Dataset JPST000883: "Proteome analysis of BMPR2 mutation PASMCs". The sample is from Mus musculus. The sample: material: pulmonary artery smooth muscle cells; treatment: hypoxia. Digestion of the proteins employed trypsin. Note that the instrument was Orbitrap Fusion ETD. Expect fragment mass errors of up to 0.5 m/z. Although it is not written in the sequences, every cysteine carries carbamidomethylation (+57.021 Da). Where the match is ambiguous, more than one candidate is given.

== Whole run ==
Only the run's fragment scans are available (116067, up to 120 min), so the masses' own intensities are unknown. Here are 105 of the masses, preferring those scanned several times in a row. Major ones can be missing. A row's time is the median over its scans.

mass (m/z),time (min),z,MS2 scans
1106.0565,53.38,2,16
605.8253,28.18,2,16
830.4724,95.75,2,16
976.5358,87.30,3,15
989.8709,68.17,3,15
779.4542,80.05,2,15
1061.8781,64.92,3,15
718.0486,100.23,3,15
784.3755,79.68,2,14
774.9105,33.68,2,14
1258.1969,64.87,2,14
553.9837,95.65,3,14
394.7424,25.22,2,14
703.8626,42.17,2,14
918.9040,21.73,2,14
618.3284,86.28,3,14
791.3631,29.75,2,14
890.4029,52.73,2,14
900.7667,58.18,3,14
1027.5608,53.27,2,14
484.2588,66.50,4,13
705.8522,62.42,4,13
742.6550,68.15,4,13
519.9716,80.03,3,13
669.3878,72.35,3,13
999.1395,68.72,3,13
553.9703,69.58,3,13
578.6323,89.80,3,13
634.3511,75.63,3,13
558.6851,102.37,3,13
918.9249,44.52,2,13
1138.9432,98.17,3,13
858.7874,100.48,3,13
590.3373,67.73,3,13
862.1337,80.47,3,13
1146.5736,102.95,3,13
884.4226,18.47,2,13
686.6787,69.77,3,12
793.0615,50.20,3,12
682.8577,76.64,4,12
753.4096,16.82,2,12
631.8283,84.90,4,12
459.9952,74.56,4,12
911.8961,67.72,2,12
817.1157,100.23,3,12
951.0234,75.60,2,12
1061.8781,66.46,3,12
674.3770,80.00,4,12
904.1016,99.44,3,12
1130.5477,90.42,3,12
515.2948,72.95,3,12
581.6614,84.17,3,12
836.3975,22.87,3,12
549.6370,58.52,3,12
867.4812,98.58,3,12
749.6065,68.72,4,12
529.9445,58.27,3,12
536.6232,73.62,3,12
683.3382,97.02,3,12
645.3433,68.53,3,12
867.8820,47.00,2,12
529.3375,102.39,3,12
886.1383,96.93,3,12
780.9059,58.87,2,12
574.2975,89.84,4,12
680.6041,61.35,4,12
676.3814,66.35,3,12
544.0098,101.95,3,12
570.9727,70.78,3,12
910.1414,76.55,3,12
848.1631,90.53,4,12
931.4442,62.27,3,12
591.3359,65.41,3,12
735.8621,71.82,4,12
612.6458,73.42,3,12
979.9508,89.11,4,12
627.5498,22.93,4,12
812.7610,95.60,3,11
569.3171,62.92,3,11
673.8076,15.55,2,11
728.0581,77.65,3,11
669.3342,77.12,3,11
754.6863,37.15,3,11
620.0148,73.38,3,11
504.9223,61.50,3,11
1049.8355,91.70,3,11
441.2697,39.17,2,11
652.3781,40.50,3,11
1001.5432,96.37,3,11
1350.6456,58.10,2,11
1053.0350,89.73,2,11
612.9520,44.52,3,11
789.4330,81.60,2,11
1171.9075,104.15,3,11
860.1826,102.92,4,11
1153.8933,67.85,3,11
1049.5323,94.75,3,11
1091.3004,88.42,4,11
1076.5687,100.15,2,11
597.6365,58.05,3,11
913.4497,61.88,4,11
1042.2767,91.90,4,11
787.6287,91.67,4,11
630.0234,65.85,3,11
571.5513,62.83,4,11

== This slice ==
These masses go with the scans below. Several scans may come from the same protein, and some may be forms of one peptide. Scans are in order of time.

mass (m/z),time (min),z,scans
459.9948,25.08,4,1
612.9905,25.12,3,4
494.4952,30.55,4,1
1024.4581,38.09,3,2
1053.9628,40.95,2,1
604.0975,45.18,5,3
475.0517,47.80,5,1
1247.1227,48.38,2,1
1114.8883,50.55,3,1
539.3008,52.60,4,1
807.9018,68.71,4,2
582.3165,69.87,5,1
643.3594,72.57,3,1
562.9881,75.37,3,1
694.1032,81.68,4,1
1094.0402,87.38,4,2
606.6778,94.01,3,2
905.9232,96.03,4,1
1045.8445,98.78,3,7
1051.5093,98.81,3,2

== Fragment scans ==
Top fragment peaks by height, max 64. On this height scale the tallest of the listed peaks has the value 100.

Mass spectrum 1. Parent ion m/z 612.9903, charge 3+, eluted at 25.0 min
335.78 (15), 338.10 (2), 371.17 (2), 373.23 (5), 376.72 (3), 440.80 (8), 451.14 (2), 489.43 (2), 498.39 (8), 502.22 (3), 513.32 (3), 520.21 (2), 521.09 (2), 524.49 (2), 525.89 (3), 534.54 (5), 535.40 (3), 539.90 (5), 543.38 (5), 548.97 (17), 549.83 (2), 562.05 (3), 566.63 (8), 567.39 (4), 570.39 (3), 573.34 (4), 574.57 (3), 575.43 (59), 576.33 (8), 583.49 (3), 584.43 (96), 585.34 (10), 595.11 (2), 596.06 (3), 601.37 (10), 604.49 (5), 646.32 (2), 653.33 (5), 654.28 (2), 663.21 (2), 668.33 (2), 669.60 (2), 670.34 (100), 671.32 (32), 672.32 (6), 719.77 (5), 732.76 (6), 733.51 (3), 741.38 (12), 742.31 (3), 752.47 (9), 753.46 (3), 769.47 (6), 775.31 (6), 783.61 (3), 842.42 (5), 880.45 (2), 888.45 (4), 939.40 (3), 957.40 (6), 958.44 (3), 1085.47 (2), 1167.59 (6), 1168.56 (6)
Explained peaks: y3 at 373.23, y4 at 502.22, y5 at 573.34, y6 at 670.34, y6^2 at 335.78, y7 at 741.38, y8 at 842.42, y9 at 957.40, y10 at 1085.47, y10^2 at 543.38, b7 at 752.47, b7^2 at 376.72, b8 at 880.45, b8^2 at 440.80, b9^2 at 498.39, b10^2 at 548.97, b11 at 1167.59, b11^2 at 584.43, b13^2 at 668.33, y9-18 at 939.40, b11-18^2 at 575.43, y6 M+1 at 671.32, y7 M+1 at 742.31, b7 M+1 at 753.46, y9 M+1 at 958.44, b11 M+1 at 1168.56
First choice: QRPASLVQDTAPAETPR
Confidence: 99%
Source protein: Heme oxygenase 1 (Hmox1, P14901)

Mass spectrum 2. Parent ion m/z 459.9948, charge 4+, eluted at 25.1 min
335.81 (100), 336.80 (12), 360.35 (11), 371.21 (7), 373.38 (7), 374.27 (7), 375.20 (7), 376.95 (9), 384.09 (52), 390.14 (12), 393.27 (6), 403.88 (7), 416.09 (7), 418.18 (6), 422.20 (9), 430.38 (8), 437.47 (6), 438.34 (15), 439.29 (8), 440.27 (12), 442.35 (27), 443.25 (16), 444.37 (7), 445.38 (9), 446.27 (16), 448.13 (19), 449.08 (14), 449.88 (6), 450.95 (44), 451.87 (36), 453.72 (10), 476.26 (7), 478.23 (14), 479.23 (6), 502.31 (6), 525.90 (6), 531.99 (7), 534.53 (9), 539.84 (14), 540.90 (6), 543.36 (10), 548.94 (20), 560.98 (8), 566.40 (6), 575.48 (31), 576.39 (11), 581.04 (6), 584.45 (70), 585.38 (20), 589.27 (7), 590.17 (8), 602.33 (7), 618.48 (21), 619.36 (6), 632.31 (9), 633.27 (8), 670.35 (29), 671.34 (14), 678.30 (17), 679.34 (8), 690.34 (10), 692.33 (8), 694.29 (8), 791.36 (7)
The same neutral mass as scan 1, in a different charge state and at about the same time. The peaks in common include scan 1's b7^2, b10^2, b11^2, y4, y6, y6^2 and y10^2.
Explained peaks: y4 at 502.31, y6 at 670.35, y6^2 at 335.81, y10^2 at 543.36, b7^2 at 376.95, b10^2 at 548.94, b11^2 at 584.45, b11-18^2 at 575.48, y6 M+1 at 671.34
First choice: QRPASLVQDTAPAETPR
Confidence: 99%
Source protein: Heme oxygenase 1 (Hmox1, P14901)

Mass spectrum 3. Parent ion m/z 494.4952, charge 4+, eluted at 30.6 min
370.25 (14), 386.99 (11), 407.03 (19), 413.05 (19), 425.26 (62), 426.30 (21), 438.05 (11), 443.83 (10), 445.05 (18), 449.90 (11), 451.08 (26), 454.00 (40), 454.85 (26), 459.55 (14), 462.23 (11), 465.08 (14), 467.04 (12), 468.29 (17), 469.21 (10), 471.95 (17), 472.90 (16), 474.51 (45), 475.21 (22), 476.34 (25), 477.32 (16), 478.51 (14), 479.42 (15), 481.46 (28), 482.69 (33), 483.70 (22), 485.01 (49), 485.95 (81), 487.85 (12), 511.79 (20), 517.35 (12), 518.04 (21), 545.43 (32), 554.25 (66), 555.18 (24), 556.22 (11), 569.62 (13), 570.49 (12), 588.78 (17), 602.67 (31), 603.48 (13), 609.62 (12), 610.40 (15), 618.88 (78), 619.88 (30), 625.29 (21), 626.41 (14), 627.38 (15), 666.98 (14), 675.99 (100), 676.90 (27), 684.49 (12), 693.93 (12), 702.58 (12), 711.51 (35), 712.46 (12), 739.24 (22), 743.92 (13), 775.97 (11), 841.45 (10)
Explained peaks: y3 at 425.26, y4 at 554.25, y5 at 625.29, y6 at 739.24, b11^2 at 618.88, b12^2 at 675.99, b13^2 at 711.51, b14^2 at 775.97, b10-18^2 at 545.43, y3 M+1 at 426.30, y4 M+1 at 555.18
First choice: EATKEVHIQAENAEFMK
Confidence: 90%
Source protein: Heme oxygenase 1 (Hmox1, P14901)

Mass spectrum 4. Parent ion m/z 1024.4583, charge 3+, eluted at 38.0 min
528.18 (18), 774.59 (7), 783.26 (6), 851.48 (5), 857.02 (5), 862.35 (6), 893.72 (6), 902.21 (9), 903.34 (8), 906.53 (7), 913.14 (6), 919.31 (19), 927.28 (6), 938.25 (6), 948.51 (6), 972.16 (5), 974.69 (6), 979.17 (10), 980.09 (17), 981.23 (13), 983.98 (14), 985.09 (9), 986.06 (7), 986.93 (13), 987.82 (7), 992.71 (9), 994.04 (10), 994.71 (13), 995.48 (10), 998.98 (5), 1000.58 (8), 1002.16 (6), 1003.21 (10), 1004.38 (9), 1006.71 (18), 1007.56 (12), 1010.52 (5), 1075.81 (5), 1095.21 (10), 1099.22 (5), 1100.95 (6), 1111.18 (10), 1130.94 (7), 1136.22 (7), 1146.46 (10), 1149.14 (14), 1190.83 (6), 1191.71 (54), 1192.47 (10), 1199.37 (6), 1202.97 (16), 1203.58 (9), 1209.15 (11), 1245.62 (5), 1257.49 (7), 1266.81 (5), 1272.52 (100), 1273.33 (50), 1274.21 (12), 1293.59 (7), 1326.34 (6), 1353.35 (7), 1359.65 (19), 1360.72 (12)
Explained peaks: b11 at 1203.58, b21^2 at 1146.46, b22^2 at 1202.97, b12-18 at 1272.52, b12-18 M+1 at 1273.33
First choice: KGGFYSYLSLSSHDSDCGEVTNYIDEK
Confidence: 60%
Source protein: A-kinase anchor protein 6 (Akap6, Q3UHR2), if the peptide is right

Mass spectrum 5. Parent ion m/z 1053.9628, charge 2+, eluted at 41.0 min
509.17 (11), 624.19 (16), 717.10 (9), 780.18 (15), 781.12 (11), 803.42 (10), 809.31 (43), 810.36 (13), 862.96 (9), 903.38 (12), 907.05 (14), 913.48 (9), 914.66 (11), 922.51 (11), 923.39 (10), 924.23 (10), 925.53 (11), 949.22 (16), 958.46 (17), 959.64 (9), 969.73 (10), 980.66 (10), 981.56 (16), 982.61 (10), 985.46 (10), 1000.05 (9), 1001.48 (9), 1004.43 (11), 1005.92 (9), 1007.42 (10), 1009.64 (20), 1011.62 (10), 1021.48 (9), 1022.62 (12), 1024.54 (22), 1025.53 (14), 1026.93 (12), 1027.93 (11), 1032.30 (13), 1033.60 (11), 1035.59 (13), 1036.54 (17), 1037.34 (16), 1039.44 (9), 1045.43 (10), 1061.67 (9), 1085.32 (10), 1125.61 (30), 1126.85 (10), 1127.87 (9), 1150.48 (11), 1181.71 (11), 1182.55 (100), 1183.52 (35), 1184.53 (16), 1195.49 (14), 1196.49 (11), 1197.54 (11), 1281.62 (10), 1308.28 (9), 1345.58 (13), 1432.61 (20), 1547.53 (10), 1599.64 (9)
Explained peaks: y4 at 509.17, y5 at 624.19, y7 at 809.31, y8 at 922.51, y10 at 1182.55, y11 at 1345.58, y12 at 1432.61, y13 at 1547.53, y15^2 at 903.38, b9-18 at 1004.43, y7 M+1 at 810.36, y10 M+1 at 1183.52
First choice: GIMEEDSYPYIGKDSSCR
Confidence: 99%
Source protein: Pro-cathepsin H (Ctsh, P49935)

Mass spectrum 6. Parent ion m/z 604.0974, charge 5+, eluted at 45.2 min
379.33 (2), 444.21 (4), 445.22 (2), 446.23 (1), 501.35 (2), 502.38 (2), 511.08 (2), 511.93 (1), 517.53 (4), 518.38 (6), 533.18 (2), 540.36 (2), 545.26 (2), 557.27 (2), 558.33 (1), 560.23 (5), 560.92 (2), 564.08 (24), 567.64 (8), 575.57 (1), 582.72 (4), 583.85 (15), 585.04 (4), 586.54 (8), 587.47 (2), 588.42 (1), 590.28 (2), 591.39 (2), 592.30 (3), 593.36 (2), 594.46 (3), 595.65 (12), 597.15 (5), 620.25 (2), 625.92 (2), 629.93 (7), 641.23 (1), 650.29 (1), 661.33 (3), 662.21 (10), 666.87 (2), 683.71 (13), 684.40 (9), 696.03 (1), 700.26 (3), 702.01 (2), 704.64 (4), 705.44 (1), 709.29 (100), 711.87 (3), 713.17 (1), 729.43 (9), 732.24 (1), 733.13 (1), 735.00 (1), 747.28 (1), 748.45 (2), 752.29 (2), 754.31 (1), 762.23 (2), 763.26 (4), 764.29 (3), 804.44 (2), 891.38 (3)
Explained peaks: y11^2 at 684.40, y6 or b6 at 709.29
First choice: DTVTYEDVHVNFTKEEWTLLHPSQK
Confidence: 80%
Source protein: Myocardial ischemic preconditioning up-regulated protein 1 (BC024063, A0A1W2P7G7), if the peptide is right

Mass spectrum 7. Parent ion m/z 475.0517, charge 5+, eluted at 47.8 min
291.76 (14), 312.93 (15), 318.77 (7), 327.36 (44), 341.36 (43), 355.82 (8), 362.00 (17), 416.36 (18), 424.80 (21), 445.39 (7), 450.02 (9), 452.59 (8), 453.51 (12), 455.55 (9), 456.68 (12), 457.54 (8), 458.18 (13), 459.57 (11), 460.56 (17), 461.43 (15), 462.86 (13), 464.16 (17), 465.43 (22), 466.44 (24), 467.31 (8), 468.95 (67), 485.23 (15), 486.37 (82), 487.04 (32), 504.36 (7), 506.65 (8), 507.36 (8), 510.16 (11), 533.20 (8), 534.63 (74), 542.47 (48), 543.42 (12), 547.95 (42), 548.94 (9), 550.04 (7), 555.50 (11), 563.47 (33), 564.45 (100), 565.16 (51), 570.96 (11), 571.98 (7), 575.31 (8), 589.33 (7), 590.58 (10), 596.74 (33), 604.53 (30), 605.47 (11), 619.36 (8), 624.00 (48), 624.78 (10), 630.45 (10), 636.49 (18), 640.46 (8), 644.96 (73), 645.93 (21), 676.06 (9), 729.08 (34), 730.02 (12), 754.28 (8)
Explained peaks: y5^2 at 355.82, y7^2 at 468.95, y8^2 at 542.47, y9^2 at 624.00, y11^2 at 729.08, y11^3 at 486.37, b4 at 485.23, b6^2 at 341.36, b10^2 at 563.47, b11^2 at 644.96
First choice: NKQNPVYAPLYFPEELHRR
Confidence: 99%
Source protein: Heme oxygenase 1 (Hmox1, P14901)

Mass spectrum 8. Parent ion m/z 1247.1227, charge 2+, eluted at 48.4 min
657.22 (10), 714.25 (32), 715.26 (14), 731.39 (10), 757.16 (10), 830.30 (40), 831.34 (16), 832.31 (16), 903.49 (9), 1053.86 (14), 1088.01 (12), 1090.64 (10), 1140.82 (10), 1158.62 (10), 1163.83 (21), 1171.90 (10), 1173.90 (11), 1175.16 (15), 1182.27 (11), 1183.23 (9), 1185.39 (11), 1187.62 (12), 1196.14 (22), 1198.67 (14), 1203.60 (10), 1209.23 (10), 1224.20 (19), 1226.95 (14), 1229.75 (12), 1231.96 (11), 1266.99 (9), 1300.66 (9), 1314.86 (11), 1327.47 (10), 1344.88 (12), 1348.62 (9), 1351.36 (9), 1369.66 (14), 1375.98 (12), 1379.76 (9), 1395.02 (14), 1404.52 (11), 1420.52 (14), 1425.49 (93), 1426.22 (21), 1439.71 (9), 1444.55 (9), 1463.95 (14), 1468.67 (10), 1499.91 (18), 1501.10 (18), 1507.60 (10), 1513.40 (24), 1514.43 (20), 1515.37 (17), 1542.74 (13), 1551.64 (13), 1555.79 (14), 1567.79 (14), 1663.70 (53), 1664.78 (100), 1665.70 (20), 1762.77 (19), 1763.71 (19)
Explained peaks: y14 at 1663.70, y14^2 at 832.31, y15 at 1762.77, b7 at 731.39, b8 at 830.30, b7-17 at 714.25, b14-18 at 1468.67, b7-17 M+1 at 715.26, b8 M+1 at 831.34, y15 M+1 at 1763.71
First choice: KGESVMVVPTLSEEEAKQCFPK
Confidence: 60%
Source protein: Peroxiredoxin-6 (Prdx6, O08709), if the peptide is right

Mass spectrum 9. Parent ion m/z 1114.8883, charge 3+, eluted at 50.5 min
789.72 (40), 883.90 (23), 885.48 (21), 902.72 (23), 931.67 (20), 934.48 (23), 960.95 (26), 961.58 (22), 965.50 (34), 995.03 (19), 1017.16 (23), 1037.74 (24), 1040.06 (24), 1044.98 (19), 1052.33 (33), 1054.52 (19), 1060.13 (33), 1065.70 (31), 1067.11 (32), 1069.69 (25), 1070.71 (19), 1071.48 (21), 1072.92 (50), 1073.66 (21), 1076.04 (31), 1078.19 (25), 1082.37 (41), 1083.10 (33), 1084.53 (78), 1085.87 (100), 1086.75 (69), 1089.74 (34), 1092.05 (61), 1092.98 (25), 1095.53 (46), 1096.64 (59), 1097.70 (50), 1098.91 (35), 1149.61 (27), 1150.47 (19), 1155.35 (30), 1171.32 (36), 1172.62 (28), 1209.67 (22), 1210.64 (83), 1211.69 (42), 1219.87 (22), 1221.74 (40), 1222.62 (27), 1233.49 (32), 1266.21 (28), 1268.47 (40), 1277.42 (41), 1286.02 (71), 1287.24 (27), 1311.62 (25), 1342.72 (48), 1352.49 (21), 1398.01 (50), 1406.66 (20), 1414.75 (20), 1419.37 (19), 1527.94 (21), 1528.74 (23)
Explained peaks: y11 at 1414.75, y18^2 at 1085.87, y20^2 at 1171.32, y21^2 at 1221.74, y22^2 at 1286.02, y24^2 at 1406.66, b9 at 1073.66, b10 at 1172.62, y12 or y26^2 at 1527.94
First choice: CQNEQLQTAVTQQASQIQQHKDQYNLLK
Confidence: 90%
Source protein: General vesicular transport factor p115 (Uso1, Q9Z1Z0)

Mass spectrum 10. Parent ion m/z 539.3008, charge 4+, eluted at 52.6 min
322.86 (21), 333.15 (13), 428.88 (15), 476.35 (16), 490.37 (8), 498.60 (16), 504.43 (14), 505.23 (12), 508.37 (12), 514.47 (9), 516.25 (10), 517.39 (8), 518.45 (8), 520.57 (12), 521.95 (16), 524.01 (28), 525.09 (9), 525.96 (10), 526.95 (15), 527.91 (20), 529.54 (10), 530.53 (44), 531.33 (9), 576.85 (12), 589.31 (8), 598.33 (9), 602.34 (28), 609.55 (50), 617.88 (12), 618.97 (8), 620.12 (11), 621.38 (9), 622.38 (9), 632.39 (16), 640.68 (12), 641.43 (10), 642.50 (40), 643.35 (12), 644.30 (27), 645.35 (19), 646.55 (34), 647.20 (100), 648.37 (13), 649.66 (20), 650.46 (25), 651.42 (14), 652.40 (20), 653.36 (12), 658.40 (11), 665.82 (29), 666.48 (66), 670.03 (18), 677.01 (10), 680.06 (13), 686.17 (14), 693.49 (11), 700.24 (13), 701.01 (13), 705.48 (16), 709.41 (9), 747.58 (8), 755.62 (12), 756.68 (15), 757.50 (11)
Explained peaks: y2 at 333.15, y5 at 644.30, y11^2 at 621.38, b6 at 642.50, b13^2 at 670.03, b14^2 at 705.48, b6 M+1 at 643.35
First choice: VVDSLQLTGTKPVATPVDWK
Confidence: 99%
Source protein: Peroxiredoxin-6 (Prdx6, O08709)

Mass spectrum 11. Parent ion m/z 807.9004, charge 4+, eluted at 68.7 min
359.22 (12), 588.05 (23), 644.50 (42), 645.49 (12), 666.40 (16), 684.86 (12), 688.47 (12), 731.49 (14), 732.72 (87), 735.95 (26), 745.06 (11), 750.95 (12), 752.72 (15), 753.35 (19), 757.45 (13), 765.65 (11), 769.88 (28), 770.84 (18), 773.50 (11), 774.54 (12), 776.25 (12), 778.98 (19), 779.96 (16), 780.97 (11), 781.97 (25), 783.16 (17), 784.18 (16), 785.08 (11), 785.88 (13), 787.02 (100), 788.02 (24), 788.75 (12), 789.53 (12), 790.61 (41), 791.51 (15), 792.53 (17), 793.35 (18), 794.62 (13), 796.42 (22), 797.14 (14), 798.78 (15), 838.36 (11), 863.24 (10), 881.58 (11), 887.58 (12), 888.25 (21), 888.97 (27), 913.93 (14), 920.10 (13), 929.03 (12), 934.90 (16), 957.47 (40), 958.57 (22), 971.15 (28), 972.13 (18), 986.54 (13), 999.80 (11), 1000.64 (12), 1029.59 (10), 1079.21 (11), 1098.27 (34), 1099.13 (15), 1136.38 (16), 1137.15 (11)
Explained peaks: y3 at 359.22, y6 at 731.49, y8 at 957.47, y17^2 at 971.15, b10^2 at 588.05, b11^2 at 644.50, b18^2 at 1029.59, b19^2 at 1079.21, b20^2 at 1136.38, y8 M+1 at 958.57
First choice: MQHLNPDPQLIPDQITTDVNPECLVSPR via the M+1 peak
Confidence: 40%
Also possible: MQHLNPDPQLIPDQITTDVN(+0.98)PECLVSPR, probability 10%
Source protein: Fermitin family homolog 2 (Fermt2, Q8CIB5), if the peptide is right

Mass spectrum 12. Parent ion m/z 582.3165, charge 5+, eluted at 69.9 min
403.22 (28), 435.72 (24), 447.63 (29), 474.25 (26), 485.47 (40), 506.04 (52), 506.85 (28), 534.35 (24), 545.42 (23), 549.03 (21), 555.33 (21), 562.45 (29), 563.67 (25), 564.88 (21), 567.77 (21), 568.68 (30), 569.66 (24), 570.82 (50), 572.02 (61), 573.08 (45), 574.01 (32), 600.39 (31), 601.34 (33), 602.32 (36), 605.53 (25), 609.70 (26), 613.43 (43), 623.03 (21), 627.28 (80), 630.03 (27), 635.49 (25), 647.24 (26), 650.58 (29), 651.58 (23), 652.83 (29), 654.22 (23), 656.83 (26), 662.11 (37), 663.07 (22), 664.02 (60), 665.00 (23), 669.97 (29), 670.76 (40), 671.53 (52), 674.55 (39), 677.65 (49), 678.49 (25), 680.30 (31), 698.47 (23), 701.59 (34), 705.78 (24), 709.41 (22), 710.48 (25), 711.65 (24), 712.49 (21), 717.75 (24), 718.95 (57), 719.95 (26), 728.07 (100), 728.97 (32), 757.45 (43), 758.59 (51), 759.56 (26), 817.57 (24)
Explained peaks: y3 at 403.22, y4 at 474.25, y5 at 602.32, y7 at 817.57, y13^2 at 728.07, y19^3 at 680.30, b7 at 757.45, b12^2 at 635.49, b13^2 at 670.76
First choice: LGKEETVLATVQALQTASHLSQQADLR
Confidence: 99%
Source protein: Dolichyl-diphosphooligosaccharide--protein glycosyltransferase subunit 2 (Rpn2, Q9DBG6)

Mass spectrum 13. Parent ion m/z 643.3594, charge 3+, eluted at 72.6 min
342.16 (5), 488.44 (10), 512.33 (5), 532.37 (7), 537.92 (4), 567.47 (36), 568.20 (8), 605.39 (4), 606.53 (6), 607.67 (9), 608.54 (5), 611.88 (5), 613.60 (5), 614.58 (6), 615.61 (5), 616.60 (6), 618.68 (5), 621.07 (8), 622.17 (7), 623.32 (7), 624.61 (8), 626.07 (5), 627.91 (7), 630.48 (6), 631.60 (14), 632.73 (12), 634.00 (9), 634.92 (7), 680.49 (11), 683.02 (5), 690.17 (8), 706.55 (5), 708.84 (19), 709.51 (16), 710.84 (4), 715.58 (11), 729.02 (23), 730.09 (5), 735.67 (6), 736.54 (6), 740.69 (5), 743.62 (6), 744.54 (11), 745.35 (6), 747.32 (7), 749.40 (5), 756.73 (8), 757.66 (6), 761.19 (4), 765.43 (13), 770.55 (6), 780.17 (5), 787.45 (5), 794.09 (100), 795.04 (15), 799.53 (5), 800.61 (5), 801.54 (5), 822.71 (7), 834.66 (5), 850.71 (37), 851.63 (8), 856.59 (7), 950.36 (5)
Explained peaks: y8^2 at 488.44, y12^2 at 708.84, y13^2 at 765.43, y14^2 at 794.09, y15^2 at 850.71, b3 at 342.16, b5 at 512.33, y15^3 or b11-18^2 at 567.47
First choice: DLIGIDNLVTPGREFIR
Confidence: 99%
Source protein: FERM, ARHGEF and pleckstrin domain-containing protein 1 (Farp1, F8VPU2)

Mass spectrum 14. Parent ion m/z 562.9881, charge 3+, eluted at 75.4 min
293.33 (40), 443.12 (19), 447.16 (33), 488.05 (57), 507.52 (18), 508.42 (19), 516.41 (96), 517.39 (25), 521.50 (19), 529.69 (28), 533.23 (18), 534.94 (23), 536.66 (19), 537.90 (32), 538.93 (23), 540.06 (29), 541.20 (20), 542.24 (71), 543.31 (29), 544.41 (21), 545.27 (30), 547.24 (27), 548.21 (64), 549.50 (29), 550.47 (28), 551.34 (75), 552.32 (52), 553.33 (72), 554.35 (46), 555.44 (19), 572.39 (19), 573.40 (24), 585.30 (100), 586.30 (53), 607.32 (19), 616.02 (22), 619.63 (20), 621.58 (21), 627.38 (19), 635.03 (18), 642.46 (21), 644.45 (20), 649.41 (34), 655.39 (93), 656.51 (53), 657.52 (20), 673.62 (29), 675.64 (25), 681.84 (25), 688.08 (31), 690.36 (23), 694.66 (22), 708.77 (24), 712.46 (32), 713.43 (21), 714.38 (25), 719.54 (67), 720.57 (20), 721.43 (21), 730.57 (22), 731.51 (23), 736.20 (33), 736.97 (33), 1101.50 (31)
Explained peaks: y5 at 585.30, y5^2 at 293.33, y6 at 714.38, y8^2 at 488.05, y9^2 at 516.41, y13^2 at 736.20, b4 at 443.12, b5 at 542.24, b6 at 655.39, b7 at 712.46, b10 at 1101.50, b10^2 at 551.34, a6 at 627.38, b5 M+1 at 543.31
First choice: TLVEVLGPYEPLLSR via the M+1 peak
Confidence: 99%
Source protein: Reticulophagy regulator 3 (Retreg3, Q9CQV4)

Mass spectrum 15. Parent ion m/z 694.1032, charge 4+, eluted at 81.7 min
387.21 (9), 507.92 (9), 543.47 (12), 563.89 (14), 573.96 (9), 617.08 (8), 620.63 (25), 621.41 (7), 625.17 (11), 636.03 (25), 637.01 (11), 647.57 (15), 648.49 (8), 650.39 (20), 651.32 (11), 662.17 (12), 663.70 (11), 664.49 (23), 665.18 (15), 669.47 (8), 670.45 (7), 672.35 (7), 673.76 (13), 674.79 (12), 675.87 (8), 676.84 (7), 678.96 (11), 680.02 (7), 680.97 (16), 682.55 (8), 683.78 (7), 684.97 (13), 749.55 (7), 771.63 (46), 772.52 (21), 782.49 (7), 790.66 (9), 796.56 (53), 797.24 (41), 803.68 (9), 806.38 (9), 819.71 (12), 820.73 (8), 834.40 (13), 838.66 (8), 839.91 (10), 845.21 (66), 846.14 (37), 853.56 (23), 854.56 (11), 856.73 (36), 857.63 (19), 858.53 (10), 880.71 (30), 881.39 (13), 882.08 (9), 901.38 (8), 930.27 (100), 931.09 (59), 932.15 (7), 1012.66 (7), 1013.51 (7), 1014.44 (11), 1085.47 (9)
Explained peaks: y10^2 at 573.96, y11^2 at 647.57, y13^2 at 771.63, y14^2 at 845.21, y14^3 at 563.89, y15^2 at 880.71, y16^3 at 625.17, y22^3 at 796.56, y23^3 at 834.40, b4 at 387.21, b10 at 901.38, b11 at 1014.44, b12 at 1085.47, b13^2 at 617.08
First choice: AMALPSSGEGLAFFTFPNIDSPTKFK
Confidence: 90%
Source protein: Heme oxygenase 1 (Hmox1, P14901)

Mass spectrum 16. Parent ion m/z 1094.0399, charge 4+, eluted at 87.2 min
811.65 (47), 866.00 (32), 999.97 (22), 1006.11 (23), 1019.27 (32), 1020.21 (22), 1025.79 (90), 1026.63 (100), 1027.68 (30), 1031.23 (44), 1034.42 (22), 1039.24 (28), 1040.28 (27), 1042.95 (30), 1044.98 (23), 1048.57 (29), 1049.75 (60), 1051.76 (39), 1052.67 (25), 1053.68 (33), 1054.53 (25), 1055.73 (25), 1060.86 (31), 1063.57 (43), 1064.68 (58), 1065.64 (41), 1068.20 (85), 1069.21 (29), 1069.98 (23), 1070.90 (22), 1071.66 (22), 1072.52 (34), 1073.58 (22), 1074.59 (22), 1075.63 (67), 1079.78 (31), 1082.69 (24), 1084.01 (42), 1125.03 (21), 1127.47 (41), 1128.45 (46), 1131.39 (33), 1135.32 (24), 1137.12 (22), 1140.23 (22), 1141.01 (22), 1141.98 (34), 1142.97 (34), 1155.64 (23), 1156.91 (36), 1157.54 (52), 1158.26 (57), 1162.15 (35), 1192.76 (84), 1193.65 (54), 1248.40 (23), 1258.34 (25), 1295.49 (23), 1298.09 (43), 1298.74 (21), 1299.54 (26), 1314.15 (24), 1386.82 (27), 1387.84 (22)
Explained peaks: y10 at 1128.45, y20^2 at 1084.01, y21^2 at 1157.54, y22^2 at 1192.76, y23^2 at 1258.34, y25^2 at 1386.82, b10 at 1155.64, b15^2 at 866.00, b20^2 at 1162.15
First choice: LVLNKNPVNYFAEVEQMAFDPSNMPPGIEPSPDKMLQGR
Confidence: 90%
Source protein: Catalase (Cat, P24270)

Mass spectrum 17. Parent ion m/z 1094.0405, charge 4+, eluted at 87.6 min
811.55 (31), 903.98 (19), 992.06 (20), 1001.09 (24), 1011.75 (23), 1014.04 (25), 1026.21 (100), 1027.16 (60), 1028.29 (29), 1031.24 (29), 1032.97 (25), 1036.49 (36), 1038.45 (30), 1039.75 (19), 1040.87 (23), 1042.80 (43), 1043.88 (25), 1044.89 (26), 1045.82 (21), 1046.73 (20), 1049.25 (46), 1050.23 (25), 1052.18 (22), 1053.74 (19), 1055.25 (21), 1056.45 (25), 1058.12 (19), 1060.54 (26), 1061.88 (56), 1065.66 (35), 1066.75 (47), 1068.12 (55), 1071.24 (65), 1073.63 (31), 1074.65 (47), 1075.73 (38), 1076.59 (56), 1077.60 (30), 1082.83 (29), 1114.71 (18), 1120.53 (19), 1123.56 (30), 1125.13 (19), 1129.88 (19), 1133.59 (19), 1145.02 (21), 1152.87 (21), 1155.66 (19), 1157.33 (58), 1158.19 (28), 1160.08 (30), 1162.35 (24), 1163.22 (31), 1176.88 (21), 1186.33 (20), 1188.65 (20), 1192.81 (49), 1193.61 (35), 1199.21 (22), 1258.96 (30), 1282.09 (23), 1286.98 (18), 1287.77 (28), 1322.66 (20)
Same precursor as scan 16 and at about the same time. The peaks in common include that scan's b10, b20^2, y21^2 and y22^2.
Explained peaks: y19^2 at 1026.21, y21^2 at 1157.33, y22^2 at 1192.81, y29^3 at 1073.63, b10 at 1155.66, b20^2 at 1162.35
First choice: LVLNKNPVNYFAEVEQMAFDPSNMPPGIEPSPDKMLQGR
Confidence: 60%
Source protein: Catalase (Cat, P24270), if the peptide is right

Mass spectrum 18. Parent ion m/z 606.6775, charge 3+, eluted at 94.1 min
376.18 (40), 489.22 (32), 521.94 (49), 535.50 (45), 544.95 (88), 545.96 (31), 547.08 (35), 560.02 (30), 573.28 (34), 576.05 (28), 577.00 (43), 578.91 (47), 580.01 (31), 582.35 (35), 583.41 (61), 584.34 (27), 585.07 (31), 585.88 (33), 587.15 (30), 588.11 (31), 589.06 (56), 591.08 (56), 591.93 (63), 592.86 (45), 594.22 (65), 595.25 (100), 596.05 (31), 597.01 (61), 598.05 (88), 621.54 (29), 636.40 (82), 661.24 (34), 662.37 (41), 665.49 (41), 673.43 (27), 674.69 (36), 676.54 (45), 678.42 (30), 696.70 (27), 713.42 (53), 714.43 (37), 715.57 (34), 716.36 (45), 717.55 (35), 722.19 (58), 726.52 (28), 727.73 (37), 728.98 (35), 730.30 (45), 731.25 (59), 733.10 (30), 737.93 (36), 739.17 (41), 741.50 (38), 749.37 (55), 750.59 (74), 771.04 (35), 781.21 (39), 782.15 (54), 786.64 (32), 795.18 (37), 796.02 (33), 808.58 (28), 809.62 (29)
Explained peaks: y4 at 376.18, y5 at 489.22, y6 at 636.40, y7 at 749.37, y10^2 at 544.95, y13^2 at 739.17, b6 at 730.30, b9^2 at 535.50, b10^2 at 591.93, b11^2 at 665.49, b13^2 at 750.59
First choice: NNLQLFPELLFLGTAK
Confidence: 99%
Source protein: Slit homolog 2 protein (Slit2, Q9R1B9)

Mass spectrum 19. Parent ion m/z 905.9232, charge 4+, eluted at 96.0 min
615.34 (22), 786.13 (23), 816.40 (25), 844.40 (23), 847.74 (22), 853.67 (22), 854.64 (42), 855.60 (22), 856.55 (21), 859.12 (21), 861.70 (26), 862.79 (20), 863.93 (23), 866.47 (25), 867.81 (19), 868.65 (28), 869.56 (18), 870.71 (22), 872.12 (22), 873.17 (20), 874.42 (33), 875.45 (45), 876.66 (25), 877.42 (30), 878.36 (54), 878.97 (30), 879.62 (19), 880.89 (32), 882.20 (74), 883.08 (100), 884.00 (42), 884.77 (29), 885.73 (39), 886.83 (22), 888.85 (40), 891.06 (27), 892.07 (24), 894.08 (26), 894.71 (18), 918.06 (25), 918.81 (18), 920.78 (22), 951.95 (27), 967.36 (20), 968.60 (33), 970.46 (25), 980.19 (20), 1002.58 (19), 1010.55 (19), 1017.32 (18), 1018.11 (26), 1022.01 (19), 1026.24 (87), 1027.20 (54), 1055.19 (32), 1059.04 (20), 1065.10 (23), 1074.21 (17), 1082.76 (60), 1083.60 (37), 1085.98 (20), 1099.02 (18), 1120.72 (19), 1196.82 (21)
Explained peaks: y15^2 at 918.06, y16^2 at 968.60, y17^2 at 1026.24, y18^2 at 1082.76, y20^2 at 1196.82, b9 at 1002.58, b20^2 at 1085.98
First choice: QVVIDGETCLLDILDTAGQEEYSAMRDQYMR via the M+1 peak
Confidence: 55%
Also possible: Q(+0.98)VVIDGETCLLDILDTAGQEEYSAMRDQYMR, probability 5%
Source protein: GTPase HRas (Hras, Q61411) (or a close relative), if the peptide is right

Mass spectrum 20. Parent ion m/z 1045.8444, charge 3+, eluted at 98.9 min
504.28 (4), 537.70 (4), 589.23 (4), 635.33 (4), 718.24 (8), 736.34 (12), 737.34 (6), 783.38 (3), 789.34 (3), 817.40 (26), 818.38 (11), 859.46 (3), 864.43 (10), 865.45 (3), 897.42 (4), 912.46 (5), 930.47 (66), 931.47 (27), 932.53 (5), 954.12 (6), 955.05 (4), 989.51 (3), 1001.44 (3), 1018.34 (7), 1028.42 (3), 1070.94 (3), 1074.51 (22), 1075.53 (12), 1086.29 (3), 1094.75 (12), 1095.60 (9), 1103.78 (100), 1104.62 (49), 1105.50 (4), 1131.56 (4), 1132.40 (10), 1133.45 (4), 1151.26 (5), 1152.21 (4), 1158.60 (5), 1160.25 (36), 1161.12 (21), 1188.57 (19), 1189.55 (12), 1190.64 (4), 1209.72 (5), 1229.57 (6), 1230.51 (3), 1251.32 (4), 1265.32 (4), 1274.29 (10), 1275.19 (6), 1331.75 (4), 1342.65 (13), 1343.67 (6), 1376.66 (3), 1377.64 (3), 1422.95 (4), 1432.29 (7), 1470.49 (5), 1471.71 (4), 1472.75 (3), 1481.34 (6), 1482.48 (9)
Explained peaks: y4 at 504.28, y5 at 635.33, y6 at 736.34, y7 at 864.43, y9 at 1074.51, y10 at 1188.57, y12 at 1376.66, y16^2 at 897.42, y17^2 at 954.12, y18^2 at 989.51, y20^2 at 1103.78, y21^2 at 1160.25, y22^2 at 1209.72, y23^2 at 1274.29, b6 at 589.23, b8 at 817.40, b9 at 930.47, b11 at 1158.60, b12 at 1229.57, b13 at 1342.65, b28^2 at 1481.34, y20-18^2 at 1094.75, b9-18 at 912.46, b21-18^2 at 1070.94, y6 M+1 at 737.34, b8 M+1 at 818.38, y7 M+1 at 865.45, b9 M+1 at 931.47, y9 M+1 at 1075.53, y10 M+1 at 1189.55, b12 M+1 at 1230.51, b13 M+1 at 1343.67, y12 M+1 at 1377.64
First choice: AFADALEVIPMALSENSGMNPIQTMTEVR
Confidence: 99%
Source protein: T-complex protein 1 subunit epsilon (Cct5, P80316)

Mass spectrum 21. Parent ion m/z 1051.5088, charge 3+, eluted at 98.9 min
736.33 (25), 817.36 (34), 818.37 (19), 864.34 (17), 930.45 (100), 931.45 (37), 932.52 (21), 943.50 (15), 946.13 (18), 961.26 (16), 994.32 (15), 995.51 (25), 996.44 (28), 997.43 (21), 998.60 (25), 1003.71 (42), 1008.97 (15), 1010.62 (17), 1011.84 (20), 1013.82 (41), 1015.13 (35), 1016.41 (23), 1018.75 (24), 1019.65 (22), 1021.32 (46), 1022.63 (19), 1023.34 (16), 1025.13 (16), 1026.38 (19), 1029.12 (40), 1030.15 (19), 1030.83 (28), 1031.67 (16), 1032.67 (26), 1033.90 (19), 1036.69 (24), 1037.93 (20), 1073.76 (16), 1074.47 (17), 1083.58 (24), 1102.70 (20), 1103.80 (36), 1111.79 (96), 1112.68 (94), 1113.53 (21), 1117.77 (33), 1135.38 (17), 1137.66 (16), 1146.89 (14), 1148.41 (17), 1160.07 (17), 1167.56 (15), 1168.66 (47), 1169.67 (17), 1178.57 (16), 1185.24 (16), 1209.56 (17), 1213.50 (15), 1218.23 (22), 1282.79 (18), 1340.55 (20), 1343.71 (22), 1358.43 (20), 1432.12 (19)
Explained peaks: y6 at 736.33, y7 at 864.34, y9 at 1074.47, y20^2 at 1111.79, y21^2 at 1168.66, y22^2 at 1218.23, y23^2 at 1282.79, y26^2 at 1432.12, b8 at 817.36, b9 at 930.45, b8 M+1 at 818.37, b9 M+1 at 931.45
First choice: AFADALEVIPM(+15.99)ALSENSGMN(+0.98)PIQTMTEVR
Confidence: 15%
Also possible: AFADALEVIPM(+15.99)ALSEN(+0.98)SGMNPIQTMTEVR, probability 15%; AFADALEVIPM(+15.99)ALSENSGMNPIQTMTEVR via the M+1 peak, probability 10%; AFADALEVIP(+15.99)MALSENSGMN(+0.98)PIQTMTEVR, probability 10%
Source protein: T-complex protein 1 subunit epsilon (Cct5, P80316), if the peptide is right

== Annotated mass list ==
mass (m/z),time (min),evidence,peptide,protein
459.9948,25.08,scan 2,QRPASLVQDTAPAETPR,Hmox1
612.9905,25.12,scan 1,QRPASLVQDTAPAETPR,Hmox1
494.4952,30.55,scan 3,EATKEVHIQAENAEFMK,Hmox1
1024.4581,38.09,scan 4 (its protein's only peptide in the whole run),KGGFYSYLSLSSHDSDCGEVTNYIDEK (uncertain),"Akap6, if the peptide is right (rests on one peptide)"
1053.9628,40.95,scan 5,GIMEEDSYPYIGKDSSCR,Ctsh
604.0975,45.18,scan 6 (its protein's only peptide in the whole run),DTVTYEDVHVNFTKEEWTLLHPSQK (uncertain),"Myocardial ischemic preconditioning up-regulated protein 1 (A0A1W2P7G7), if the peptide is right (rests on one peptide)"
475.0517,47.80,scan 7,NKQNPVYAPLYFPEELHRR,Hmox1
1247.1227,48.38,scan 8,KGESVMVVPTLSEEEAKQCFPK (uncertain),"Prdx6, if the peptide is right"
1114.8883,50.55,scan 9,CQNEQLQTAVTQQASQIQQHKDQYNLLK,Uso1
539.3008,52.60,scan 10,VVDSLQLTGTKPVATPVDWK,Prdx6
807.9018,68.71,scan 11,MQHLNPDPQLIPDQITTDVNPECLVSPR via the M+1 peak (only a guess),"Fermt2, if the peptide is right"
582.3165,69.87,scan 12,LGKEETVLATVQALQTASHLSQQADLR,Rpn2
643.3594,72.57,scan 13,DLIGIDNLVTPGREFIR,Farp1
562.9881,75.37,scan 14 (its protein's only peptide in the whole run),TLVEVLGPYEPLLSR via the M+1 peak,Retreg3 (rests on one peptide)
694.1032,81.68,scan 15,AMALPSSGEGLAFFTFPNIDSPTKFK,Hmox1
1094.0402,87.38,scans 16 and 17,LVLNKNPVNYFAEVEQMAFDPSNMPPGIEPSPDKMLQGR,Cat
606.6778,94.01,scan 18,NNLQLFPELLFLGTAK,Slit2
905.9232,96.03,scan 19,QVVIDGETCLLDILDTAGQEEYSAMRDQYMR via the M+1 peak (uncertain),"Hras (or a close relative), if the peptide is right"
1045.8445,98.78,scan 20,AFADALEVIPMALSENSGMNPIQTMTEVR,Cct5
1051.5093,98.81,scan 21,AFADALEVIPM(+15.99)ALSENSGMN(+0.98)PIQTMTEVR (only a guess),"Cct5, if the peptide is right"

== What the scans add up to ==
- Scans 1, 2, 3, 7 and 15: 4 peptides of Heme oxygenase 1 (Hmox1, P14901). These scans cover residues 19-35, 68-86, 154-179 and 238-254 of its 289 residues.